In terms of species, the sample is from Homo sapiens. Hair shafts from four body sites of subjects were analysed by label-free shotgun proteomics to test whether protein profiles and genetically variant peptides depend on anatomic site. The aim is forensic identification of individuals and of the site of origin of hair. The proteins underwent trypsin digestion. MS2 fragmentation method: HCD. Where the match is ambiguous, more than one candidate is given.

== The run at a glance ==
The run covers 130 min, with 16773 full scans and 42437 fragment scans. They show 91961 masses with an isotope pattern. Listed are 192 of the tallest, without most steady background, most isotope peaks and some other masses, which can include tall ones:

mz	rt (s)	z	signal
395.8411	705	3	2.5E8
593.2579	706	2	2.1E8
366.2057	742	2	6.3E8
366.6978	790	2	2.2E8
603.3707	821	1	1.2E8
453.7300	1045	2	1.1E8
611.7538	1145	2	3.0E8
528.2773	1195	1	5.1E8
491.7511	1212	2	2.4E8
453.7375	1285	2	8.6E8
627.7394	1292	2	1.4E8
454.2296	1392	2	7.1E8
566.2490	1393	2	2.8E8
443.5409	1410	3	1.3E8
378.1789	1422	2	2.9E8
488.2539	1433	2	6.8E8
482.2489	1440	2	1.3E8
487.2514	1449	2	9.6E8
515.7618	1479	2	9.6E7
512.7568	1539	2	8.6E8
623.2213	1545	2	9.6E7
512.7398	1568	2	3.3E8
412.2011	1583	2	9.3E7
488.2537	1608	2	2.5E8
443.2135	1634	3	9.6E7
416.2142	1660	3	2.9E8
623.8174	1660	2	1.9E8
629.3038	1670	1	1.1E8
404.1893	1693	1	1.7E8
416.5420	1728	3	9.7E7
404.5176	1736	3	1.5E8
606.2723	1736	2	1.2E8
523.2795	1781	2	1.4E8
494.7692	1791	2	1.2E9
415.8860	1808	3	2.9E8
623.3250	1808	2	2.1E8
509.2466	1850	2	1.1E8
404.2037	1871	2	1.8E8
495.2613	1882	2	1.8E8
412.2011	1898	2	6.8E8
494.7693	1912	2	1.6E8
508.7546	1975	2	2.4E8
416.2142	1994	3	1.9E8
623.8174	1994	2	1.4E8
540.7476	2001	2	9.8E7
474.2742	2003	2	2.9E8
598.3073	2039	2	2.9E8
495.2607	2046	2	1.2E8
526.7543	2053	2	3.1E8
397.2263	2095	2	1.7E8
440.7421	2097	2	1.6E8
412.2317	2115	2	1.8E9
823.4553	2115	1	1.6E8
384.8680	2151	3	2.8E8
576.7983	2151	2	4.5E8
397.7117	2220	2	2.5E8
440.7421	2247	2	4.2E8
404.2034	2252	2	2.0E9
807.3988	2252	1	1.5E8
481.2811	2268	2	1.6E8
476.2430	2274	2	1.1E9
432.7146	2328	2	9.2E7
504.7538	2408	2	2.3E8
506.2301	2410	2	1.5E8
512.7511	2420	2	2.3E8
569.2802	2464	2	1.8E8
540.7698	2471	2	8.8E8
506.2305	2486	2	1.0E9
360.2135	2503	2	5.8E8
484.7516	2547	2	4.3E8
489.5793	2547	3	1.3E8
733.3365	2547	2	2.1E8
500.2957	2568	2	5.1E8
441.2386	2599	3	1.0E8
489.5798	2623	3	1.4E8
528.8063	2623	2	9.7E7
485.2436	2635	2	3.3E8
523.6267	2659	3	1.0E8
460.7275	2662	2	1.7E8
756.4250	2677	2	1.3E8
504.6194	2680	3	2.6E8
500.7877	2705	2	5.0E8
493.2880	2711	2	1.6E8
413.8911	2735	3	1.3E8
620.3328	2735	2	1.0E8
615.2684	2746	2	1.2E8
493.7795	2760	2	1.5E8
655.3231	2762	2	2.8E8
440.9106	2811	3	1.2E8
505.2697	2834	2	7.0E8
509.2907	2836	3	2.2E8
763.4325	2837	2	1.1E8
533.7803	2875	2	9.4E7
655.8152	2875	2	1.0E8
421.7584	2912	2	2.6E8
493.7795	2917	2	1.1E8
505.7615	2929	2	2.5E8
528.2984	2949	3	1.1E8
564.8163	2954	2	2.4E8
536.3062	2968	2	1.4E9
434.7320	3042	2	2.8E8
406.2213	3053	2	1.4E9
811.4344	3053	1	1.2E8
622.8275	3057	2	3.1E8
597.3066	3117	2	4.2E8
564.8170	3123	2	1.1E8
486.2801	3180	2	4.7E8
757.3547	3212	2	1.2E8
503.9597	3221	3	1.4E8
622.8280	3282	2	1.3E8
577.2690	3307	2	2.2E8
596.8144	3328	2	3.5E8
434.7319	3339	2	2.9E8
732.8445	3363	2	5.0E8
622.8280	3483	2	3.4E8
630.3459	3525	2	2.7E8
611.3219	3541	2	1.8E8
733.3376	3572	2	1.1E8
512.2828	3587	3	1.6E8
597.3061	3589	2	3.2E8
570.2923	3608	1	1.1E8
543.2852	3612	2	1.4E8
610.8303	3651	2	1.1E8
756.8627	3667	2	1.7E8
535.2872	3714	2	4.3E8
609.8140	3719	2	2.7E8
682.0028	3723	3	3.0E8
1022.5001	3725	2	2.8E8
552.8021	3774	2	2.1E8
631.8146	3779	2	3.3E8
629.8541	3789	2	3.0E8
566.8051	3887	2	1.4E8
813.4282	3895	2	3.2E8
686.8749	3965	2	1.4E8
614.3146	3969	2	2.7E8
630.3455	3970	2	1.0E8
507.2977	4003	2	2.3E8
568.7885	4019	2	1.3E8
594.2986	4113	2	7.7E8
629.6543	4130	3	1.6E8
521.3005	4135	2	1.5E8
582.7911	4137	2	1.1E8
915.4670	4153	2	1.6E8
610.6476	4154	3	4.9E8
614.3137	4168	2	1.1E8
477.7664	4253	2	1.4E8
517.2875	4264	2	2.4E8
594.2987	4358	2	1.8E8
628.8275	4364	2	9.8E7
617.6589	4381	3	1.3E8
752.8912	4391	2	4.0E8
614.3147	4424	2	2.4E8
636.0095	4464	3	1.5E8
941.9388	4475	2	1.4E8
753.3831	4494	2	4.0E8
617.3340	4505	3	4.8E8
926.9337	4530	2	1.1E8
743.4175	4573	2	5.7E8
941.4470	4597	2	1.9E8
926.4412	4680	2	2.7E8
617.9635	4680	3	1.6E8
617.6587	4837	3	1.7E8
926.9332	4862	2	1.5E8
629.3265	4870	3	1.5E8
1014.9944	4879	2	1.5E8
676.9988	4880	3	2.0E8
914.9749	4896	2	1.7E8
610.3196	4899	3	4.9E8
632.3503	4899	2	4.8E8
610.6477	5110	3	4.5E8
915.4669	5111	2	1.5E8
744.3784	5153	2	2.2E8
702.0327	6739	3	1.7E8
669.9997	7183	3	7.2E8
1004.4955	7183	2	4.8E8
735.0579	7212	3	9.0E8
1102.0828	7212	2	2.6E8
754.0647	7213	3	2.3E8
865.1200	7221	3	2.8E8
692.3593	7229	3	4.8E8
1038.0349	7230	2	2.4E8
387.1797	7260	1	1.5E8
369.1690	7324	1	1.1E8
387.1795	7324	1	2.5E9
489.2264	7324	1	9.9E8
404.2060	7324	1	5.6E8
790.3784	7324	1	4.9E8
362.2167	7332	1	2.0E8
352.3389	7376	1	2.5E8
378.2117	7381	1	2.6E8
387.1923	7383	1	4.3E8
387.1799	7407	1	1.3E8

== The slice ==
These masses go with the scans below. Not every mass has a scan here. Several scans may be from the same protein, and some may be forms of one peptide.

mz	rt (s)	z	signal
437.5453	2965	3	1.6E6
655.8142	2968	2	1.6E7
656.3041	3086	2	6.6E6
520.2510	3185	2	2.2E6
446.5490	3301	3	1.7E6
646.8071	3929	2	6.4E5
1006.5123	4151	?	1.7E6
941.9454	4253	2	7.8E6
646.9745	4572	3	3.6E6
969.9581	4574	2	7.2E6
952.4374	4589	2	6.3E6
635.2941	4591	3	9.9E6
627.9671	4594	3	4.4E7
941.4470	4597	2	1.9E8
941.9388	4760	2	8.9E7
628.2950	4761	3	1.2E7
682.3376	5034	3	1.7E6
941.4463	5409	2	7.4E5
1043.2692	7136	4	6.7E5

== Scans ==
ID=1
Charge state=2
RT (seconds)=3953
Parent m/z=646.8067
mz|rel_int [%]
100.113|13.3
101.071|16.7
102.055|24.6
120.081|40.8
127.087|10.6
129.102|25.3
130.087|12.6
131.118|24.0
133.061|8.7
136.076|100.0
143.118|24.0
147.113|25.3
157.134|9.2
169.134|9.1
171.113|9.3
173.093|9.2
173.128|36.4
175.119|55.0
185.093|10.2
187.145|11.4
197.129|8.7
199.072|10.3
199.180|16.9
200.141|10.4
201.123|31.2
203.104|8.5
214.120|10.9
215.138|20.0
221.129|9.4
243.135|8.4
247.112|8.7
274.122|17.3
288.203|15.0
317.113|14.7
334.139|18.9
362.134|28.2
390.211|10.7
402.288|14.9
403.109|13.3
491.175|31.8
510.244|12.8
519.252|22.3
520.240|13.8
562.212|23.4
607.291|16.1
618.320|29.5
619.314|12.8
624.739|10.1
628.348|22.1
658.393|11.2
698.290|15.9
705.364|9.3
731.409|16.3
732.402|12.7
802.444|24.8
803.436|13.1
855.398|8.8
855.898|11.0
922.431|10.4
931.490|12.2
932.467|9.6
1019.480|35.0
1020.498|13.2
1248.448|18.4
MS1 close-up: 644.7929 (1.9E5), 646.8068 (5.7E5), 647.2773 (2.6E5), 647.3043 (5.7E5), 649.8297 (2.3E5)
Peaks accounted for: y1 +R 175.119 | y3 +TN 390.211 | y4 +E 519.252 | y5 +V 618.320 | y6 +L 731.409 | y7 +A 802.444 | y8 +E 931.490 | b2 +SQ[Ammonia-loss] 199.072 | b3 +Y 362.134 | b4 +E 491.175 | b5 +A 562.212 | a3 334.139 | E immonium 102.055 | Y immonium 136.076
Peptide call: SQ[Ammonia-loss]YEALVETNR
Posterior probability: 0.70

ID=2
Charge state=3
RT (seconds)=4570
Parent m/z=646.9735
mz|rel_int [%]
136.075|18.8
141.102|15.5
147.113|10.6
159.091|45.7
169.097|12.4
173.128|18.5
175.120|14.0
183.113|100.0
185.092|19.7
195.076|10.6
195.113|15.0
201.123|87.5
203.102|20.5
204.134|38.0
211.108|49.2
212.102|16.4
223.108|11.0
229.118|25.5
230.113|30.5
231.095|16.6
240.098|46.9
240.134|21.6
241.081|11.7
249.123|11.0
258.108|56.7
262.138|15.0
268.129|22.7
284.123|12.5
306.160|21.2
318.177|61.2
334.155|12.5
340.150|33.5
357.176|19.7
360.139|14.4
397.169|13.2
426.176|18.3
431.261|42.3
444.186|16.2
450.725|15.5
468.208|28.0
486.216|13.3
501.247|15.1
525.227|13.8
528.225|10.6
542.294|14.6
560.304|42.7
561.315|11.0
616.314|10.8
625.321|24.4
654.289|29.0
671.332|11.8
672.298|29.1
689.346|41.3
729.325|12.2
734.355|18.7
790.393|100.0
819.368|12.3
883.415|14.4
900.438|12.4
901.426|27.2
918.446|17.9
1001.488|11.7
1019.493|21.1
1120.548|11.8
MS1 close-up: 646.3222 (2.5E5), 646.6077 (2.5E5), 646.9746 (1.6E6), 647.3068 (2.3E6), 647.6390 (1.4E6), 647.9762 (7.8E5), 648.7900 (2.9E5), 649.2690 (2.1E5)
Peaks accounted for: none made
Peptide call: not identified

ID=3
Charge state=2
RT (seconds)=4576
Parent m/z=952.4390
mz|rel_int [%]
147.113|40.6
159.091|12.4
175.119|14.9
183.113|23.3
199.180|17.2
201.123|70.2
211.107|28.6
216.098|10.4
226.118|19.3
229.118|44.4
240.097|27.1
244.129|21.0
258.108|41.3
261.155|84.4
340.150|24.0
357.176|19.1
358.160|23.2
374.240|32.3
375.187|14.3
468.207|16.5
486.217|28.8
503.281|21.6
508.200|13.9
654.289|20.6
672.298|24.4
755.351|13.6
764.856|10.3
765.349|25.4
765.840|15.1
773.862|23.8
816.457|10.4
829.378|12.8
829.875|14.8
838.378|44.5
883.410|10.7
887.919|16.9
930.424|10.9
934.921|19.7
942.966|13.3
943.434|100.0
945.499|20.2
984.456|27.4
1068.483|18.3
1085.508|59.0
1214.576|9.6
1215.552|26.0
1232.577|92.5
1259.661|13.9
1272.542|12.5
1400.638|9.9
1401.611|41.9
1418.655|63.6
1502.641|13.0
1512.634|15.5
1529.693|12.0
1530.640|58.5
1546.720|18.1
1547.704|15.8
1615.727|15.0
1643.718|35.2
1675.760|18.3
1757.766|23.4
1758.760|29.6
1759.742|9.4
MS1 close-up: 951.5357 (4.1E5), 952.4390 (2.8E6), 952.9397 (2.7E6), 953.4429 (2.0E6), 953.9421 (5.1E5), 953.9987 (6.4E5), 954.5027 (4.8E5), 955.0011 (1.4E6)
Peaks accounted for: y1 +K 147.113 | y2 +N 261.155 | y3 +L 374.240 | y4 +E 503.281 | y6 +TE[Cation:Na] 755.351 | y7 +Q 883.410 | y8 +T 984.456 | y9 +T 1085.508 | y10 +F 1232.577 | y11 +W 1418.655 | y12 +Q 1546.720 | y12++ 773.862 | y13 +E 1675.760 | y13++ 838.378 | y14++ +V 887.919 | b2 +EV 229.118 | b3 +E 358.160 | b4 +Q 486.217 | b5 +W 672.298 | b12 1530.640 | b13 +L 1643.718 | b14 +N 1757.766 | y2-NH3 244.129 | y9-NH3 1068.483 | y10-H2O 1214.576 | y10-NH3 1215.552 | y11-H2O 1400.638 | y12-NH3 1529.693 | y12-H2O++ 764.856 | y12-NH3++ 765.349 | y13-H2O++ 829.378 | y13-NH3++ 829.875 | b2-H2O 211.107 | b3-H2O 340.150 | b4-H2O 468.207 | b5-H2O 654.289 | b12-H2O 1512.634 | a2 201.123 | a12 1502.641 | a13 1615.727 | precursor-H2O++ 943.434 | int. EQ-H2O 240.097 | int. EQ 258.108 | int. VEQ 357.176 | int. E[Cation:Na]ELN 508.200 | W immonium 159.091 | b14 isotope 1758.760
Peptide call: EVEQWFTTQTEELNK and a sodium ion in place of a proton (+21.982 Da), position not fixed by the fragments
Posterior probability: 0.90

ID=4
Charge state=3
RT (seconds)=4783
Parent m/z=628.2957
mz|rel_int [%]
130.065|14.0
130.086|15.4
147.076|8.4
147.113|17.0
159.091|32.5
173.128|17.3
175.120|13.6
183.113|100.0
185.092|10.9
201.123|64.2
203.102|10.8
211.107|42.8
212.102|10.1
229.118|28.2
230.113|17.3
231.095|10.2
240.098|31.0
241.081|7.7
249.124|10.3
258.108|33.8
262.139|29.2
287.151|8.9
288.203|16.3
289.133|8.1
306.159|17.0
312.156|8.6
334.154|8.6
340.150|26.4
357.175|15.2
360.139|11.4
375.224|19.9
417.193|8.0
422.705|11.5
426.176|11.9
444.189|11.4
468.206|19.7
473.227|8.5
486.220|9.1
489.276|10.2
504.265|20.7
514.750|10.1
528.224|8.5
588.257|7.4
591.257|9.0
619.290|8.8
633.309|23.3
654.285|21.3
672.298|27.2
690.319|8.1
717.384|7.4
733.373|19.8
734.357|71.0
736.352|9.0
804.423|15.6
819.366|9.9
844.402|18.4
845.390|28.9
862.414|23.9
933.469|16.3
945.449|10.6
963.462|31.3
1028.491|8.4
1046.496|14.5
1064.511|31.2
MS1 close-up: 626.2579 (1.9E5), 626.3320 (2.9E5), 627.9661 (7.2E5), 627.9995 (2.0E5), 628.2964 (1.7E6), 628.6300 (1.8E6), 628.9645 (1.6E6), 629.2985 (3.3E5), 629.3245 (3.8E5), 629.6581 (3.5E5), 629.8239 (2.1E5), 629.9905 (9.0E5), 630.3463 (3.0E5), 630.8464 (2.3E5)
Against scan 3, the neutral mass is about 21.00 Da lighter. Recurring here: that scan's b2, b4, b5 and y1. Shifted by that mass: that scan's y6 to 734.357, y7 to 862.414, y8 to 963.462, y9 to 1064.511.
Peaks accounted for: y1 +K 147.113 | y2 +N[Deamidated] 262.139 | y3 +L 375.224 | y4 +E 504.265 | y5 +E 633.309 | y6 +T 734.357 | y7 +Q 862.414 | y8 +T 963.462 | y9 +T 1064.511 | b2 +EV 229.118 | b4 +EQ 486.220 | b5 +W 672.298 | b6 +F 819.366 | y1-NH3 130.086 | y7-H2O 844.402 | y7-NH3 845.390 | y7-H2O++ 422.705 | y8-H2O 945.449 | y8-H2O++ 473.227 | y9-H2O 1046.496 | b2-H2O 211.107 | b3-H2O 340.150 | b4-H2O 468.206 | b5-H2O 654.285 | a2 201.123 | int. TT-H2O 185.092 | int. TT 203.102 | int. TQ-H2O 212.102 | int. TQ 230.113 | int. TE 231.095 | int. EQ-H2O 240.098 | int. FT 249.124 | int. EQ 258.108 | int. WF-CO 306.159 | int. WF 334.154 | int. VEQ 357.175 | int. TEE 360.139 | int. EQW-H2O 426.176 | int. EQW 444.189 | int. EQWF 591.257 | W immonium 159.091
Peptide call: EVEQWFTTQTEELN[Deamidated]K
Posterior probability: 0.99

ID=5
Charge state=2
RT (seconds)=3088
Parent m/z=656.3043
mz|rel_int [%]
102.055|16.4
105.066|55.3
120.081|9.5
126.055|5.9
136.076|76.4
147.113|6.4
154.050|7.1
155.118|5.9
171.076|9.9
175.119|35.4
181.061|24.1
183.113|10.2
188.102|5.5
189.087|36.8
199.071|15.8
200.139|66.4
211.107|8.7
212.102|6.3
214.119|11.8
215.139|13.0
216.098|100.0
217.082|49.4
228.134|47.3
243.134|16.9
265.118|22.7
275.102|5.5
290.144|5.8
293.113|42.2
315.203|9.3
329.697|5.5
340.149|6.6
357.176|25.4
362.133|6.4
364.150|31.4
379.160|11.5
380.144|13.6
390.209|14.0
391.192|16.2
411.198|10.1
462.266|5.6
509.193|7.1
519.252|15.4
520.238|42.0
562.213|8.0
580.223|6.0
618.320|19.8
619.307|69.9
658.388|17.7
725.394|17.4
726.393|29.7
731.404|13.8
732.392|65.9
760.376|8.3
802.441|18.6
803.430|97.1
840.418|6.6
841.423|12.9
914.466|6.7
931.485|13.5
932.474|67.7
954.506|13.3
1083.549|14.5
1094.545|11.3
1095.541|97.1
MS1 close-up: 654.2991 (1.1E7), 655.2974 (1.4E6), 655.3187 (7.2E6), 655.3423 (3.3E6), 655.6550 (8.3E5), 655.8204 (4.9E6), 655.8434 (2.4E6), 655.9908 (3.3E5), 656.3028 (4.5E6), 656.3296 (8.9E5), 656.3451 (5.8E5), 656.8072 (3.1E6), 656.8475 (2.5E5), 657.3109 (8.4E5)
Peaks accounted for: y1 +R 175.119 | y2 +N[Deamidated] 290.144 | y3 +T 391.192 | y4 +E 520.238 | y5 +V 619.307 | y6 +L 732.392 | y7 +A 803.430 | y8 +E 932.474 | y9 +Y 1095.541 | b2 +SQ[Deamidated] 217.082 | b3 +Y 380.144 | b4 +E 509.193 | b5 +A 580.223 | y8-H2O 914.466 | b2-H2O 199.071 | b3-H2O 362.133 | b5-H2O 562.213 | a2 189.087 | int. Q[Deamidated]Y-CO 265.118 | int. Q[Deamidated]Y 293.113 | int. YEA 364.150 | E immonium 102.055 | Y immonium 136.076
Peptide call: SQ[Deamidated]YEALVETN[Deamidated]R
Posterior probability: 0.98

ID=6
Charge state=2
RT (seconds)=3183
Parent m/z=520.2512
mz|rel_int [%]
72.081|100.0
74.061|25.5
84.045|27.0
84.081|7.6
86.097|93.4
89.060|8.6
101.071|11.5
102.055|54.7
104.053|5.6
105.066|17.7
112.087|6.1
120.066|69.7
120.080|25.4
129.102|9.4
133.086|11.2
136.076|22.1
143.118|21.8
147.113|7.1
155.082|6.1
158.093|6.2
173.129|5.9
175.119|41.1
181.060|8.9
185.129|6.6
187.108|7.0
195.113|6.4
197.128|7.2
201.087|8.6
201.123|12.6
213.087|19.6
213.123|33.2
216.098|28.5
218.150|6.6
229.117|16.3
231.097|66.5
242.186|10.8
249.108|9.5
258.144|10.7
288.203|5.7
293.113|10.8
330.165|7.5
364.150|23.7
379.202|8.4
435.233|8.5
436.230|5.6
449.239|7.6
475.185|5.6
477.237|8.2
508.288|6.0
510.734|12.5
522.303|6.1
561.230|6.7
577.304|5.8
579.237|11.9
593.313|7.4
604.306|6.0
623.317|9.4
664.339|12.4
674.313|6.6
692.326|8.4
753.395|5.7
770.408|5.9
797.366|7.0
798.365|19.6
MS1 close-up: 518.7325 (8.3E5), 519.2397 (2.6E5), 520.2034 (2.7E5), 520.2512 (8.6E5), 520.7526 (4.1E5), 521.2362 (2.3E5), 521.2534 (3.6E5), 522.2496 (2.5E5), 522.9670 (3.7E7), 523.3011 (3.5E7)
Peaks accounted for: y1 +T 120.066 | y2 +E 249.108 | b2 +SQ 216.098 | b5 +YEA 579.237 | b6 +L 692.326 | y1-H2O 102.055 | y2-H2O 231.097 | y3-H2O 330.165 | b5-H2O 561.230 | b6-H2O 674.313 | int. AL 185.129 | int. EA 201.087 | int. VE-CO 201.123 | int. VE 229.117 | int. YE 293.113 | int. YEA 364.150 | int. YEAL 477.237 | V immonium 72.081 | T immonium 74.061 | E-H2O immonium 84.045 | L/I immonium 86.097 | Q immonium 101.071 | Y immonium 136.076
Peptide call: SQYEALVET
Posterior probability: 0.99

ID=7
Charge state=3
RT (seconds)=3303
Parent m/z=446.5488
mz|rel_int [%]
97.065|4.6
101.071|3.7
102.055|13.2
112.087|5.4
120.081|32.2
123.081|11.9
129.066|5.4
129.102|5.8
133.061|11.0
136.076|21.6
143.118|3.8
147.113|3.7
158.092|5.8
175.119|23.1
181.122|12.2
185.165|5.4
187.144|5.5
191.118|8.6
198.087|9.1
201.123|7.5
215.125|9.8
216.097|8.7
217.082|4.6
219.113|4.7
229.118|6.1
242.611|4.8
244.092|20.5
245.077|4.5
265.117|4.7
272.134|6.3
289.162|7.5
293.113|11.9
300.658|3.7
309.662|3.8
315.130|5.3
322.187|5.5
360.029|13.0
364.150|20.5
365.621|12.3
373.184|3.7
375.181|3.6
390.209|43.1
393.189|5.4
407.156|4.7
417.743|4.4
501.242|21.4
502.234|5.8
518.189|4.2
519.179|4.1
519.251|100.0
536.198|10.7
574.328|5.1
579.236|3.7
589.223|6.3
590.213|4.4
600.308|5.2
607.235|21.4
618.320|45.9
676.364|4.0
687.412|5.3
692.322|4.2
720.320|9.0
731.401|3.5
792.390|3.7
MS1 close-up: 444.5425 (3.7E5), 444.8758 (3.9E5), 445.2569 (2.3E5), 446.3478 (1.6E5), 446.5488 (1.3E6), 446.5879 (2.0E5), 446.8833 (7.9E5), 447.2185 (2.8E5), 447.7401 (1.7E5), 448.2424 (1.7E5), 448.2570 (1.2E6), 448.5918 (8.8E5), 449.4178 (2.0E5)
Peaks accounted for: y1 +R 175.119 | y2 +N 289.162 | y3 +T 390.209 | y4 +E 519.251 | y5 +V 618.320 | y5++ 309.662 | y6 +L 731.401 | b2 +[Formyl]-SQ 244.092 | b3 +Y 407.156 | b4 +E 536.198 | b5 +A 607.235 | b6 +L 720.320 | y1-NH3 158.092 | y2-NH3 272.134 | y3-NH3 373.184 | y4-H2O 501.242 | y5-H2O 600.308 | y5-H2O++ 300.658 | b4-H2O 518.189 | b5-H2O 589.223 | b5-NH3 590.213 | a2 216.097 | a6 692.322 | int. VE-CO 201.123 | int. VE 229.118 | int. YE-CO 265.117 | int. YE 293.113 | int. YEA 364.150 | Q immonium 101.071 | E immonium 102.055 | R-NH3 immonium 112.087 | Y immonium 136.076
Peptide call: [Formyl]-SQYEALVETNR
Posterior probability: 0.55
Alternative assignments: S[Formyl]QYEALVETNR [0.30]

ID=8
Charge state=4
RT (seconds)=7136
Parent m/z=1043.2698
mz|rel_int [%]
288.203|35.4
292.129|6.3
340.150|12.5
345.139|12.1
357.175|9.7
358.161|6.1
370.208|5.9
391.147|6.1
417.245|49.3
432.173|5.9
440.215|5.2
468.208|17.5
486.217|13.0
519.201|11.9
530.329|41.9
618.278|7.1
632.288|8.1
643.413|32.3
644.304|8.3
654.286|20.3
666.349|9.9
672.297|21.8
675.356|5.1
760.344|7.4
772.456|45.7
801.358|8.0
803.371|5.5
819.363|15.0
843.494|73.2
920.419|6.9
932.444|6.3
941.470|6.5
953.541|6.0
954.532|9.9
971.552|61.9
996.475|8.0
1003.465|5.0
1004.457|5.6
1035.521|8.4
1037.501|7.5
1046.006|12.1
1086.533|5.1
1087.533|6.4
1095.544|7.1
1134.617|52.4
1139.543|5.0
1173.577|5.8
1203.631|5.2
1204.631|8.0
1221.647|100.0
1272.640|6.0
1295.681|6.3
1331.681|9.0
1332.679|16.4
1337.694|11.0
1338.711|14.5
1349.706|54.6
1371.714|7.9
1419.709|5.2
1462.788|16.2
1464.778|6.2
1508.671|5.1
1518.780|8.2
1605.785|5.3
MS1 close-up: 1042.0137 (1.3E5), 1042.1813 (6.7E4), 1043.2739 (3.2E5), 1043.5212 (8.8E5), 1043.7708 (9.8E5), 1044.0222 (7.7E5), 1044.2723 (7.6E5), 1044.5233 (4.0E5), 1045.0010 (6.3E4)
Relative to scan 3, the neutral mass is about 2266.19 Da heavier. Shared peaks include that scan's b3, b4 and b5.
Peaks accounted for: y2 +LR 288.203 | y3 +E 417.245 | y4 +I 530.329 | y5 +I 643.413 | y6 +E 772.456 | y7 +A 843.494 | y8 +Q 971.552 | y9 +Y 1134.617 | y10 +S 1221.647 | y11 +Q 1349.706 | y11++ 675.356 | y12 +L 1462.788 | b3 +EVE 358.161 | b4 +Q 486.217 | b5 +W 672.297 | b6 +F 819.363 | b7 +T 920.419 | b15++ 932.444 | b16++ +Q 996.475 | b17++ +V 1046.006 | b18++ +V 1095.544 | y8-H2O 953.541 | y8-NH3 954.532 | y10-H2O 1203.631 | y10-NH3 1204.631 | y11-NH3 1332.679 | y11-H2O++ 666.349 | b3-H2O 340.150 | b4-H2O 468.208 | b5-H2O 654.286 | b6-H2O 801.358 | b17-NH3++ 1037.501 | b18-H2O++ 1086.533 | b20-H2O++ 1173.577 | a5 644.304 | int. YQ 292.129 | int. SEQ 345.139 | int. VEQ 357.175 | int. QLQ 370.208 | int. SSSE 391.147 | int. SSEQ 432.173
Peptide call: EVEQWFTTQTEELNKQVVSSSEQLQSYQAEIIELR
Posterior probability: 0.99

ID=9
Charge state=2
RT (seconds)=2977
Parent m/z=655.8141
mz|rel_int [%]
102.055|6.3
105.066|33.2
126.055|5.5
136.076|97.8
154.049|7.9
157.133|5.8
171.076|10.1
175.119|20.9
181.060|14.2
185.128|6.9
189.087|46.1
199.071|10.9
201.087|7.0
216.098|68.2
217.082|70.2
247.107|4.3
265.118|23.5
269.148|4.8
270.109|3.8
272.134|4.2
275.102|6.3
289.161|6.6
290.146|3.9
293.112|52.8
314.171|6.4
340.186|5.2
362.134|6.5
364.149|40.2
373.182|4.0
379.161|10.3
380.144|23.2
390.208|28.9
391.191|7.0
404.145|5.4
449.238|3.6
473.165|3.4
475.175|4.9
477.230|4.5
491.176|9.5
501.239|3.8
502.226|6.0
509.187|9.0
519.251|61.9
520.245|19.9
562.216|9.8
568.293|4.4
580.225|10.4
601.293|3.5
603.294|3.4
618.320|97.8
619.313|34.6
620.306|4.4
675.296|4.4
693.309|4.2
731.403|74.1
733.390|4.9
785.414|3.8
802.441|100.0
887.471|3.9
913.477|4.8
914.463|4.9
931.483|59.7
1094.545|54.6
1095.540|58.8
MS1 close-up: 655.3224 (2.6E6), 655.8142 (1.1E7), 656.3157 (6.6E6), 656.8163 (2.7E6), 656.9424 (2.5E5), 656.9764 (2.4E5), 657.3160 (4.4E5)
Compared with scan 5, the neutral mass is about 0.98 Da lighter. The peaks in common include that scan's b2, b3, b4, b5 and y1. Shifted by that mass: scan 5's y2 to 289.161, y3 to 390.208, y4 to 519.251, y5 to 618.320, y6 to 731.403.
Peaks accounted for: y1 +R 175.119 | y2 +N 289.161 | y3 +T 390.208 | y4 +E 519.251 | y5 +V 618.320 | y6 +L 731.403 | y7 +A 802.441 | y8 +E 931.483 | y9 +Y 1094.545 | b2 +SQ[Deamidated] 217.082 | b3 +Y 380.144 | b4 +E 509.187 | b5 +A 580.225 | b6 +L 693.309 | y2-NH3 272.134 | y3-NH3 373.182 | y4-H2O 501.239 | y4-NH3 502.226 | y5-NH3 601.293 | y7-NH3 785.414 | y8-H2O 913.477 | y8-NH3 914.463 | y10-H2O++ 603.294 | b2-H2O 199.071 | b3-H2O 362.134 | b4-H2O 491.176 | b5-H2O 562.216 | b6-H2O 675.296 | a2 189.087 | int. AL-CO 157.133 | int. AL 185.128 | int. EA 201.087 | int. TN 216.098 | int. Q[Deamidated]Y-CO 265.118 | int. Q[Deamidated]Y 293.112 | int. EAL 314.171 | int. YEA 364.149 | int. YEAL 477.230 | E immonium 102.055 | Y immonium 136.076 | y9 isotope 1095.540
Peptide call: SQ[Deamidated]YEALVETNR
Posterior probability: 0.98

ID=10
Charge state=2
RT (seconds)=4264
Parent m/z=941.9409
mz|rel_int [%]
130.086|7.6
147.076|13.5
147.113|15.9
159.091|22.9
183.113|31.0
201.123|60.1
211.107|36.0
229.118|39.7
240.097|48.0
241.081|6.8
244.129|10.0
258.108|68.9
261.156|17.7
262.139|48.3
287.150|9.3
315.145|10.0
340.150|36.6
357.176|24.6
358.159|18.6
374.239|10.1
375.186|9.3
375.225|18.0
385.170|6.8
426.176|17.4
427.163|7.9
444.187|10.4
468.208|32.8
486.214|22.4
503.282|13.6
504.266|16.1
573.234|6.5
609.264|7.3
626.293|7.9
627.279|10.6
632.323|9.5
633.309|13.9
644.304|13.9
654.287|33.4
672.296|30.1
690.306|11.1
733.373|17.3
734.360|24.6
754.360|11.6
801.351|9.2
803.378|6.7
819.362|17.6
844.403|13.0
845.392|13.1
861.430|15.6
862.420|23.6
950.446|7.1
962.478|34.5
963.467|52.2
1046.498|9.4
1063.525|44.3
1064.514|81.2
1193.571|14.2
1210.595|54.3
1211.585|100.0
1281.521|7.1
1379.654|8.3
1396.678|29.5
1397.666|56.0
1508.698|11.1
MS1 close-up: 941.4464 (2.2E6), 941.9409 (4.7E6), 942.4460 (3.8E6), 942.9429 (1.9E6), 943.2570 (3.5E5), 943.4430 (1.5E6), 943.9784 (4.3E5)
Same neutral mass as scan 4, at another charge, but 9 min earlier. The peaks in common include that scan's y2, y3, y4, y5, y6, y7, y8 and y9.
Peaks accounted for: y1 +K 147.113 | y2 +N[Deamidated] 262.139 | y3 +L 375.225 | y4 +E 504.266 | y5 +E 633.309 | y6 +T 734.360 | y7 +Q 862.420 | y8 +T 963.467 | y9 +T 1064.514 | y10 +F 1211.585 | y11 +W 1397.666 | b2 +EV 229.118 | b3 +E 358.159 | b4 +Q 486.214 | b5 +W 672.296 | b6 +F 819.362 | y1-NH3 130.086 | y2-H2O 244.129 | y7-H2O 844.403 | y7-NH3 845.392 | y9-H2O 1046.498 | y10-H2O 1193.571 | y11-H2O 1379.654 | y12-NH3 1508.698 | y12-H2O++ 754.360 | b2-H2O 211.107 | b3-H2O 340.150 | b4-H2O 468.208 | b5-H2O 654.287 | b6-H2O 801.351 | a2 201.123 | a5 644.304 | int. EQ-H2O 240.097 | int. EQ 258.108 | int. QW-CO 287.150 | int. QW 315.145 | int. VEQ 357.176 | int. EQW-H2O 426.176 | int. EQW 444.187 | W immonium 159.091
Peptide call: EVEQWFTTQTEELN[Deamidated]K
Posterior probability: 0.95

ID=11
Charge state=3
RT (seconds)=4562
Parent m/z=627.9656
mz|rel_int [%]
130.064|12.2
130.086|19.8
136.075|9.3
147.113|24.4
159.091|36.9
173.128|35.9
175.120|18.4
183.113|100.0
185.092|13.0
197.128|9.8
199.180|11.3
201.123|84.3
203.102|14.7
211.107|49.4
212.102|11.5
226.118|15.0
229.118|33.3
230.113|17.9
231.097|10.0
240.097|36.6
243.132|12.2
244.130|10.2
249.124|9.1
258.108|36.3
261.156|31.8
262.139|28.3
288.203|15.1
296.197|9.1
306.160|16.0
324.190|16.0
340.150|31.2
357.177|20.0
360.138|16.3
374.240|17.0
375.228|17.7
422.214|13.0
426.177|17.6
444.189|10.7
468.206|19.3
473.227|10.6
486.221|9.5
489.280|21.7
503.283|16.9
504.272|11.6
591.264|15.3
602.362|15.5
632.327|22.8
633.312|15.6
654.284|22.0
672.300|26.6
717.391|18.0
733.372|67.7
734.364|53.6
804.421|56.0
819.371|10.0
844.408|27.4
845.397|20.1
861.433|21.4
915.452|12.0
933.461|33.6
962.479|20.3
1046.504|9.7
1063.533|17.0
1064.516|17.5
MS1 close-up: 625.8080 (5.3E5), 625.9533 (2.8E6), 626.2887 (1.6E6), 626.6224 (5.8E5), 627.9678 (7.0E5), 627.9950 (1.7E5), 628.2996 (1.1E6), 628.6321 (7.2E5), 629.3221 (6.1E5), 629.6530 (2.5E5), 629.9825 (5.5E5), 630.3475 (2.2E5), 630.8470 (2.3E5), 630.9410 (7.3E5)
Relative to scan 4, the neutral mass is about 0.99 Da lighter. Recurring here: that scan's b2, b4, b5, b6 and y1. Moved by the same mass: that scan's y2 to 261.156, y3 to 374.240, y4 to 503.283, y5 to 632.327, y6 to 733.372.
Peaks accounted for: y1 +K 147.113 | y2 +N 261.156 | y3 +L 374.240 | y4 +E 503.283 | y5 +E 632.327 | y6 +T 733.372 | y7 +Q 861.433 | y8 +T 962.479 | y9 +T 1063.533 | b2 +EV 229.118 | b4 +EQ 486.221 | b5 +W 672.300 | b6 +F 819.371 | y1-NH3 130.086 | y2-NH3 244.130 | y7-NH3 844.408 | y7-H2O++ 422.214 | y8-NH3++ 473.227 | y9-NH3 1046.504 | b2-H2O 211.107 | b3-H2O 340.150 | b4-H2O 468.206 | b5-H2O 654.284 | a2 201.123 | int. TT-H2O 185.092 | int. TT 203.102 | int. TQ-H2O 212.102 | int. TQ 230.113 | int. TE 231.097 | int. EQ-H2O 240.097 | int. FT 249.124 | int. EQ 258.108 | int. VEQ 357.177 | int. TEE 360.138 | int. EQW-H2O 426.177 | int. EQW 444.189 | W immonium 159.091
Peptide call: EVEQWFTTQTEELNK
Posterior probability: 0.99

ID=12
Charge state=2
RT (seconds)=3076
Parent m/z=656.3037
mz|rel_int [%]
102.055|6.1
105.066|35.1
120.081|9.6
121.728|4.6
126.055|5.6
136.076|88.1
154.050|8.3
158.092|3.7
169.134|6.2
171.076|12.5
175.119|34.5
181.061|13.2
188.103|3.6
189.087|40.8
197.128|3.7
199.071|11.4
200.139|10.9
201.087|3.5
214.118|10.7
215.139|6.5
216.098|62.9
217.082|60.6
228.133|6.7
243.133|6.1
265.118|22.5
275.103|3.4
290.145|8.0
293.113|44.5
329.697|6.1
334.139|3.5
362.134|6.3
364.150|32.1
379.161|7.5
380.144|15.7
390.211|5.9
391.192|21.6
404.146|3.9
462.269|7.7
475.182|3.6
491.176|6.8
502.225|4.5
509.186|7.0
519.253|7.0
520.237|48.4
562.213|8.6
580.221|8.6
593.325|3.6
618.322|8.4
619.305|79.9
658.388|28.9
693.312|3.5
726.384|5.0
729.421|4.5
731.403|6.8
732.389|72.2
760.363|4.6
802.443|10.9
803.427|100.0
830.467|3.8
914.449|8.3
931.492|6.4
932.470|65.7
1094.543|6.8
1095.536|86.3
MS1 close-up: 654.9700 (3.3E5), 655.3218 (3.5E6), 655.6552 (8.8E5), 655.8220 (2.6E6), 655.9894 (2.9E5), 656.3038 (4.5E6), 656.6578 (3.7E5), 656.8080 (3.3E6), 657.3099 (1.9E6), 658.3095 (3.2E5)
The same precursor as scan 5 and at about the same time. Shared peaks include scan 5's y2, y3, y4, y5, y6, y7, y8 and y9.
Peaks accounted for: y1 +R 175.119 | y2 +N[Deamidated] 290.145 | y3 +T 391.192 | y4 +E 520.237 | y5 +V 619.305 | y6 +L 732.389 | y7 +A 803.427 | y8 +E 932.470 | y9 +Y 1095.536 | b2 +SQ[Deamidated] 217.082 | b3 +Y 380.144 | b4 +E 509.186 | b5 +A 580.221 | b6 +L 693.312 | y1-NH3 158.092 | y4-H2O 502.225 | y8-H2O 914.449 | b2-H2O 199.071 | b3-H2O 362.134 | b4-H2O 491.176 | b5-H2O 562.213 | a2 189.087 | int. EA 201.087 | int. Q[Deamidated]Y-CO 265.118 | int. Q[Deamidated]Y 293.113 | int. YEA 364.150 | E immonium 102.055 | Y immonium 136.076
Peptide call: SQ[Deamidated]YEALVETN[Deamidated]R
Posterior probability: 0.98

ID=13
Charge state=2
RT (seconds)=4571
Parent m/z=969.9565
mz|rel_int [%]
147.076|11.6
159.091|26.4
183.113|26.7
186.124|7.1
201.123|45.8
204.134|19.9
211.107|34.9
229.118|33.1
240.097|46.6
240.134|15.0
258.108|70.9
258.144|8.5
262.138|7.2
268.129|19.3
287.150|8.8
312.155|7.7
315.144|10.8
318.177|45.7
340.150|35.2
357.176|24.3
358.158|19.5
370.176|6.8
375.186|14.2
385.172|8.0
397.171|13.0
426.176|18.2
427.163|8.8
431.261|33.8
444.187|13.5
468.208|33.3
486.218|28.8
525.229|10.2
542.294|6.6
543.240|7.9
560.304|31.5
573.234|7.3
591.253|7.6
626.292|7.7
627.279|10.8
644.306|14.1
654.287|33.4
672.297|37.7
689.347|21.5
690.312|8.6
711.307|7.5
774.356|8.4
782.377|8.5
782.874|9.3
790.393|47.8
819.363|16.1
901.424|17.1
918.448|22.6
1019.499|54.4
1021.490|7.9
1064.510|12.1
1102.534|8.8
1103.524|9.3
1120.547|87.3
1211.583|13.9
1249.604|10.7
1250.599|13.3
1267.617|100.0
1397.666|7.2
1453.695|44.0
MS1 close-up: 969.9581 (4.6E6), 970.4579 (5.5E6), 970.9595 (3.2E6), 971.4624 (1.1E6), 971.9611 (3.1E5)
Peaks accounted for: none made
Peptide call: not identified

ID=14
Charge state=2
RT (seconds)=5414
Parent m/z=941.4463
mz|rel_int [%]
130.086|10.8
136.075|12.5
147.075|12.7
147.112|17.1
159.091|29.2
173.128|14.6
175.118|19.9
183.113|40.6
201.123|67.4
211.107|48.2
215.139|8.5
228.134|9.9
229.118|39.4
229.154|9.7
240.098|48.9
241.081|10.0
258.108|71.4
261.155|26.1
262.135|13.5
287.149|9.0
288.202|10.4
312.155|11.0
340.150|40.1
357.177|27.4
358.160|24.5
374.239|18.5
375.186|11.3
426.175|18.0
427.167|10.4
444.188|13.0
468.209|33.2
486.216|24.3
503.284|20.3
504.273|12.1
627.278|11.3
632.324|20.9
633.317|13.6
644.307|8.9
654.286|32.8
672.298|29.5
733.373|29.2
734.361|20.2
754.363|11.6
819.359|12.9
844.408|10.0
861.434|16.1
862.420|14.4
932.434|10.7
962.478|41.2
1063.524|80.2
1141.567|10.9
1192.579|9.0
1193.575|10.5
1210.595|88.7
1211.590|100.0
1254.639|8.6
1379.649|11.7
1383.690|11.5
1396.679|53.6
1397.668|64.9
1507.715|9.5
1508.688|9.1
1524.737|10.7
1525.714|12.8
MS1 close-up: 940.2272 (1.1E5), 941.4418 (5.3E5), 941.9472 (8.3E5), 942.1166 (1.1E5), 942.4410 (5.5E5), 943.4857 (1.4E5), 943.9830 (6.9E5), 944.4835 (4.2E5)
Same neutral mass as scan 11, in a different charge state, but 14 min later. The peaks in common include scan 11's y2, y3, y4, y5, y6, y7, y8 and y9.
Peaks accounted for: y1 +K 147.112 | y2 +N 261.155 | y3 +L 374.239 | y4 +E 503.284 | y5 +E 632.324 | y6 +T 733.373 | y7 +Q 861.434 | y8 +T 962.478 | y9 +T 1063.524 | y10 +F 1210.595 | y11 +W 1396.679 | y12 +Q 1524.737 | b2 +EV 229.118 | b3 +E 358.160 | b4 +Q 486.216 | b5 +W 672.298 | b6 +F 819.359 | y1-NH3 130.086 | y7-NH3 844.408 | y10-H2O 1192.579 | y10-NH3 1193.575 | y11-NH3 1379.649 | y12-NH3 1507.715 | y12-NH3++ 754.363 | b2-H2O 211.107 | b3-H2O 340.150 | b4-H2O 468.209 | b5-H2O 654.286 | a2 201.123 | a5 644.307 | precursor-H2O++ 932.434 | int. LN 228.134 | int. EQ-H2O 240.098 | int. EQ 258.108 | int. VEQ 357.177 | int. EQW-H2O 426.175 | int. EQW 444.188 | W immonium 159.091 | y10 isotope 1211.590
Peptide call: EVEQWFTTQTEELNK
Posterior probability: 0.99

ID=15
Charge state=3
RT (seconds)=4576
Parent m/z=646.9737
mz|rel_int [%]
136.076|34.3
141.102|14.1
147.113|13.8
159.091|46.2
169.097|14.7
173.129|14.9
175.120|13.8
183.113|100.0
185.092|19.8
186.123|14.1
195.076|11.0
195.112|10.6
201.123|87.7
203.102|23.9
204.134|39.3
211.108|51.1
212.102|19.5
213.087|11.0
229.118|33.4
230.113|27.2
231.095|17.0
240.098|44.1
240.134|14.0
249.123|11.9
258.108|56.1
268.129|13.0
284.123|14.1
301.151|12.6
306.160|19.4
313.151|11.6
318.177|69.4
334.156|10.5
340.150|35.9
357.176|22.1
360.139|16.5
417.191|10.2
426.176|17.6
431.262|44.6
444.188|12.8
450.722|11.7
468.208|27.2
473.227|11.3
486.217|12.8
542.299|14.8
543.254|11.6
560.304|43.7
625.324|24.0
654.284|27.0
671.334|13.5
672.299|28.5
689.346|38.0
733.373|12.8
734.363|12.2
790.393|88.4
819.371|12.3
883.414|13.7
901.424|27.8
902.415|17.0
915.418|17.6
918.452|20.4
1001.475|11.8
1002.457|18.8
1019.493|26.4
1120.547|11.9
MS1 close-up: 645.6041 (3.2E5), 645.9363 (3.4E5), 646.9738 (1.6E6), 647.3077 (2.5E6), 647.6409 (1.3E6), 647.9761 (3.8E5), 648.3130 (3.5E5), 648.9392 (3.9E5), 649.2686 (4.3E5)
Peaks accounted for: none made
Peptide call: unknown

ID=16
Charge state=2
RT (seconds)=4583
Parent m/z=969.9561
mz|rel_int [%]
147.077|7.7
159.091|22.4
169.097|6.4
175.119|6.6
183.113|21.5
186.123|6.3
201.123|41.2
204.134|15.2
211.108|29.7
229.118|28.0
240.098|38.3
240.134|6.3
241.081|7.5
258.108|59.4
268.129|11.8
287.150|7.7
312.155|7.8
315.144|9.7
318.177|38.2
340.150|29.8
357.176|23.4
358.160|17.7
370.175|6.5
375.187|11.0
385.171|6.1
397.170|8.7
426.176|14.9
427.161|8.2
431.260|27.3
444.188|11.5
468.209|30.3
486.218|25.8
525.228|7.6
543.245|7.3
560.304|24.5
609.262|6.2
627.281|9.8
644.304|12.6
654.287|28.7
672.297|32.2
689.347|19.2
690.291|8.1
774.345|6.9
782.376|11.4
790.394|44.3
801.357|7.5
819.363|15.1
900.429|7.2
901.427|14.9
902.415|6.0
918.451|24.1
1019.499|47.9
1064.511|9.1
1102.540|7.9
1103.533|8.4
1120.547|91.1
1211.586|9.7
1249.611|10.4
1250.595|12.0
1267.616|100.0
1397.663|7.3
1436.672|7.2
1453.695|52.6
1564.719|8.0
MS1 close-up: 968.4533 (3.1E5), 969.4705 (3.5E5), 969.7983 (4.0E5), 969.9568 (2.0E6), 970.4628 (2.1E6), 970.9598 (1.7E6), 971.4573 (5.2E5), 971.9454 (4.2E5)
Peaks accounted for: none made
Peptide call: no peptide assigned

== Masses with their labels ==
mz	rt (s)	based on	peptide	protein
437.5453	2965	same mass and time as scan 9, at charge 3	SQ[Deamidated]YEALVETNR	KRT31 (or a close relative)
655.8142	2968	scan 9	SQ[Deamidated]YEALVETNR	KRT31 (or a close relative)
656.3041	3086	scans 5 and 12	SQ[Deamidated]YEALVETN[Deamidated]R	KRT31 (or a close relative)
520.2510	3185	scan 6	SQYEALVET	KRT31 (or a close relative)
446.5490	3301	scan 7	[Formyl]-SQYEALVETNR (site uncertain)	KRT31 (or a close relative)
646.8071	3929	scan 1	SQ[Ammonia-loss]YEALVETNR (uncertain)	KRT31 (or a close relative), if the peptide is right
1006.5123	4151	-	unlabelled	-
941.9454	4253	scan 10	EVEQWFTTQTEELN[Deamidated]K	KRT31 (or a close relative)
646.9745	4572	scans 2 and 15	unlabelled	-
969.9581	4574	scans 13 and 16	unlabelled	-
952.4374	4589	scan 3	EVEQWFTTQTEELNK with a sodium ion in place of a proton (+21.982 Da) (unlocalised)	KRT31 (or a close relative)
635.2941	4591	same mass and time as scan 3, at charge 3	EVEQWFTTQTEELNK with a sodium ion in place of a proton (+21.982 Da); the site is not settled	KRT31 (or a close relative)
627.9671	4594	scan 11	EVEQWFTTQTEELNK	KRT31 (or a close relative)
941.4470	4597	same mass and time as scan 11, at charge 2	EVEQWFTTQTEELNK	KRT31 (or a close relative)
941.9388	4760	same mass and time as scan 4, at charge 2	EVEQWFTTQTEELN[Deamidated]K	KRT31 (or a close relative)
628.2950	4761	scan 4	EVEQWFTTQTEELN[Deamidated]K	KRT31 (or a close relative)
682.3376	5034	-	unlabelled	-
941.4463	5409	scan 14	EVEQWFTTQTEELNK	KRT31 (or a close relative)
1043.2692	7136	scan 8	EVEQWFTTQTEELNKQVVSSSEQLQSYQAEIIELR	KRT31 (or a close relative)

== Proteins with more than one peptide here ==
- Scans 3, 4, 5, 6, 7, 8, 9, 10, 11, 12 and 14: 4 peptides of Keratin, type I cuticular Ha1 (KRT31, Q15323). These scans cover residues 230-240 and 242-276 of its 416 residues. 2 of the peptides could also come from a close relative. Scan 1 may belong here too.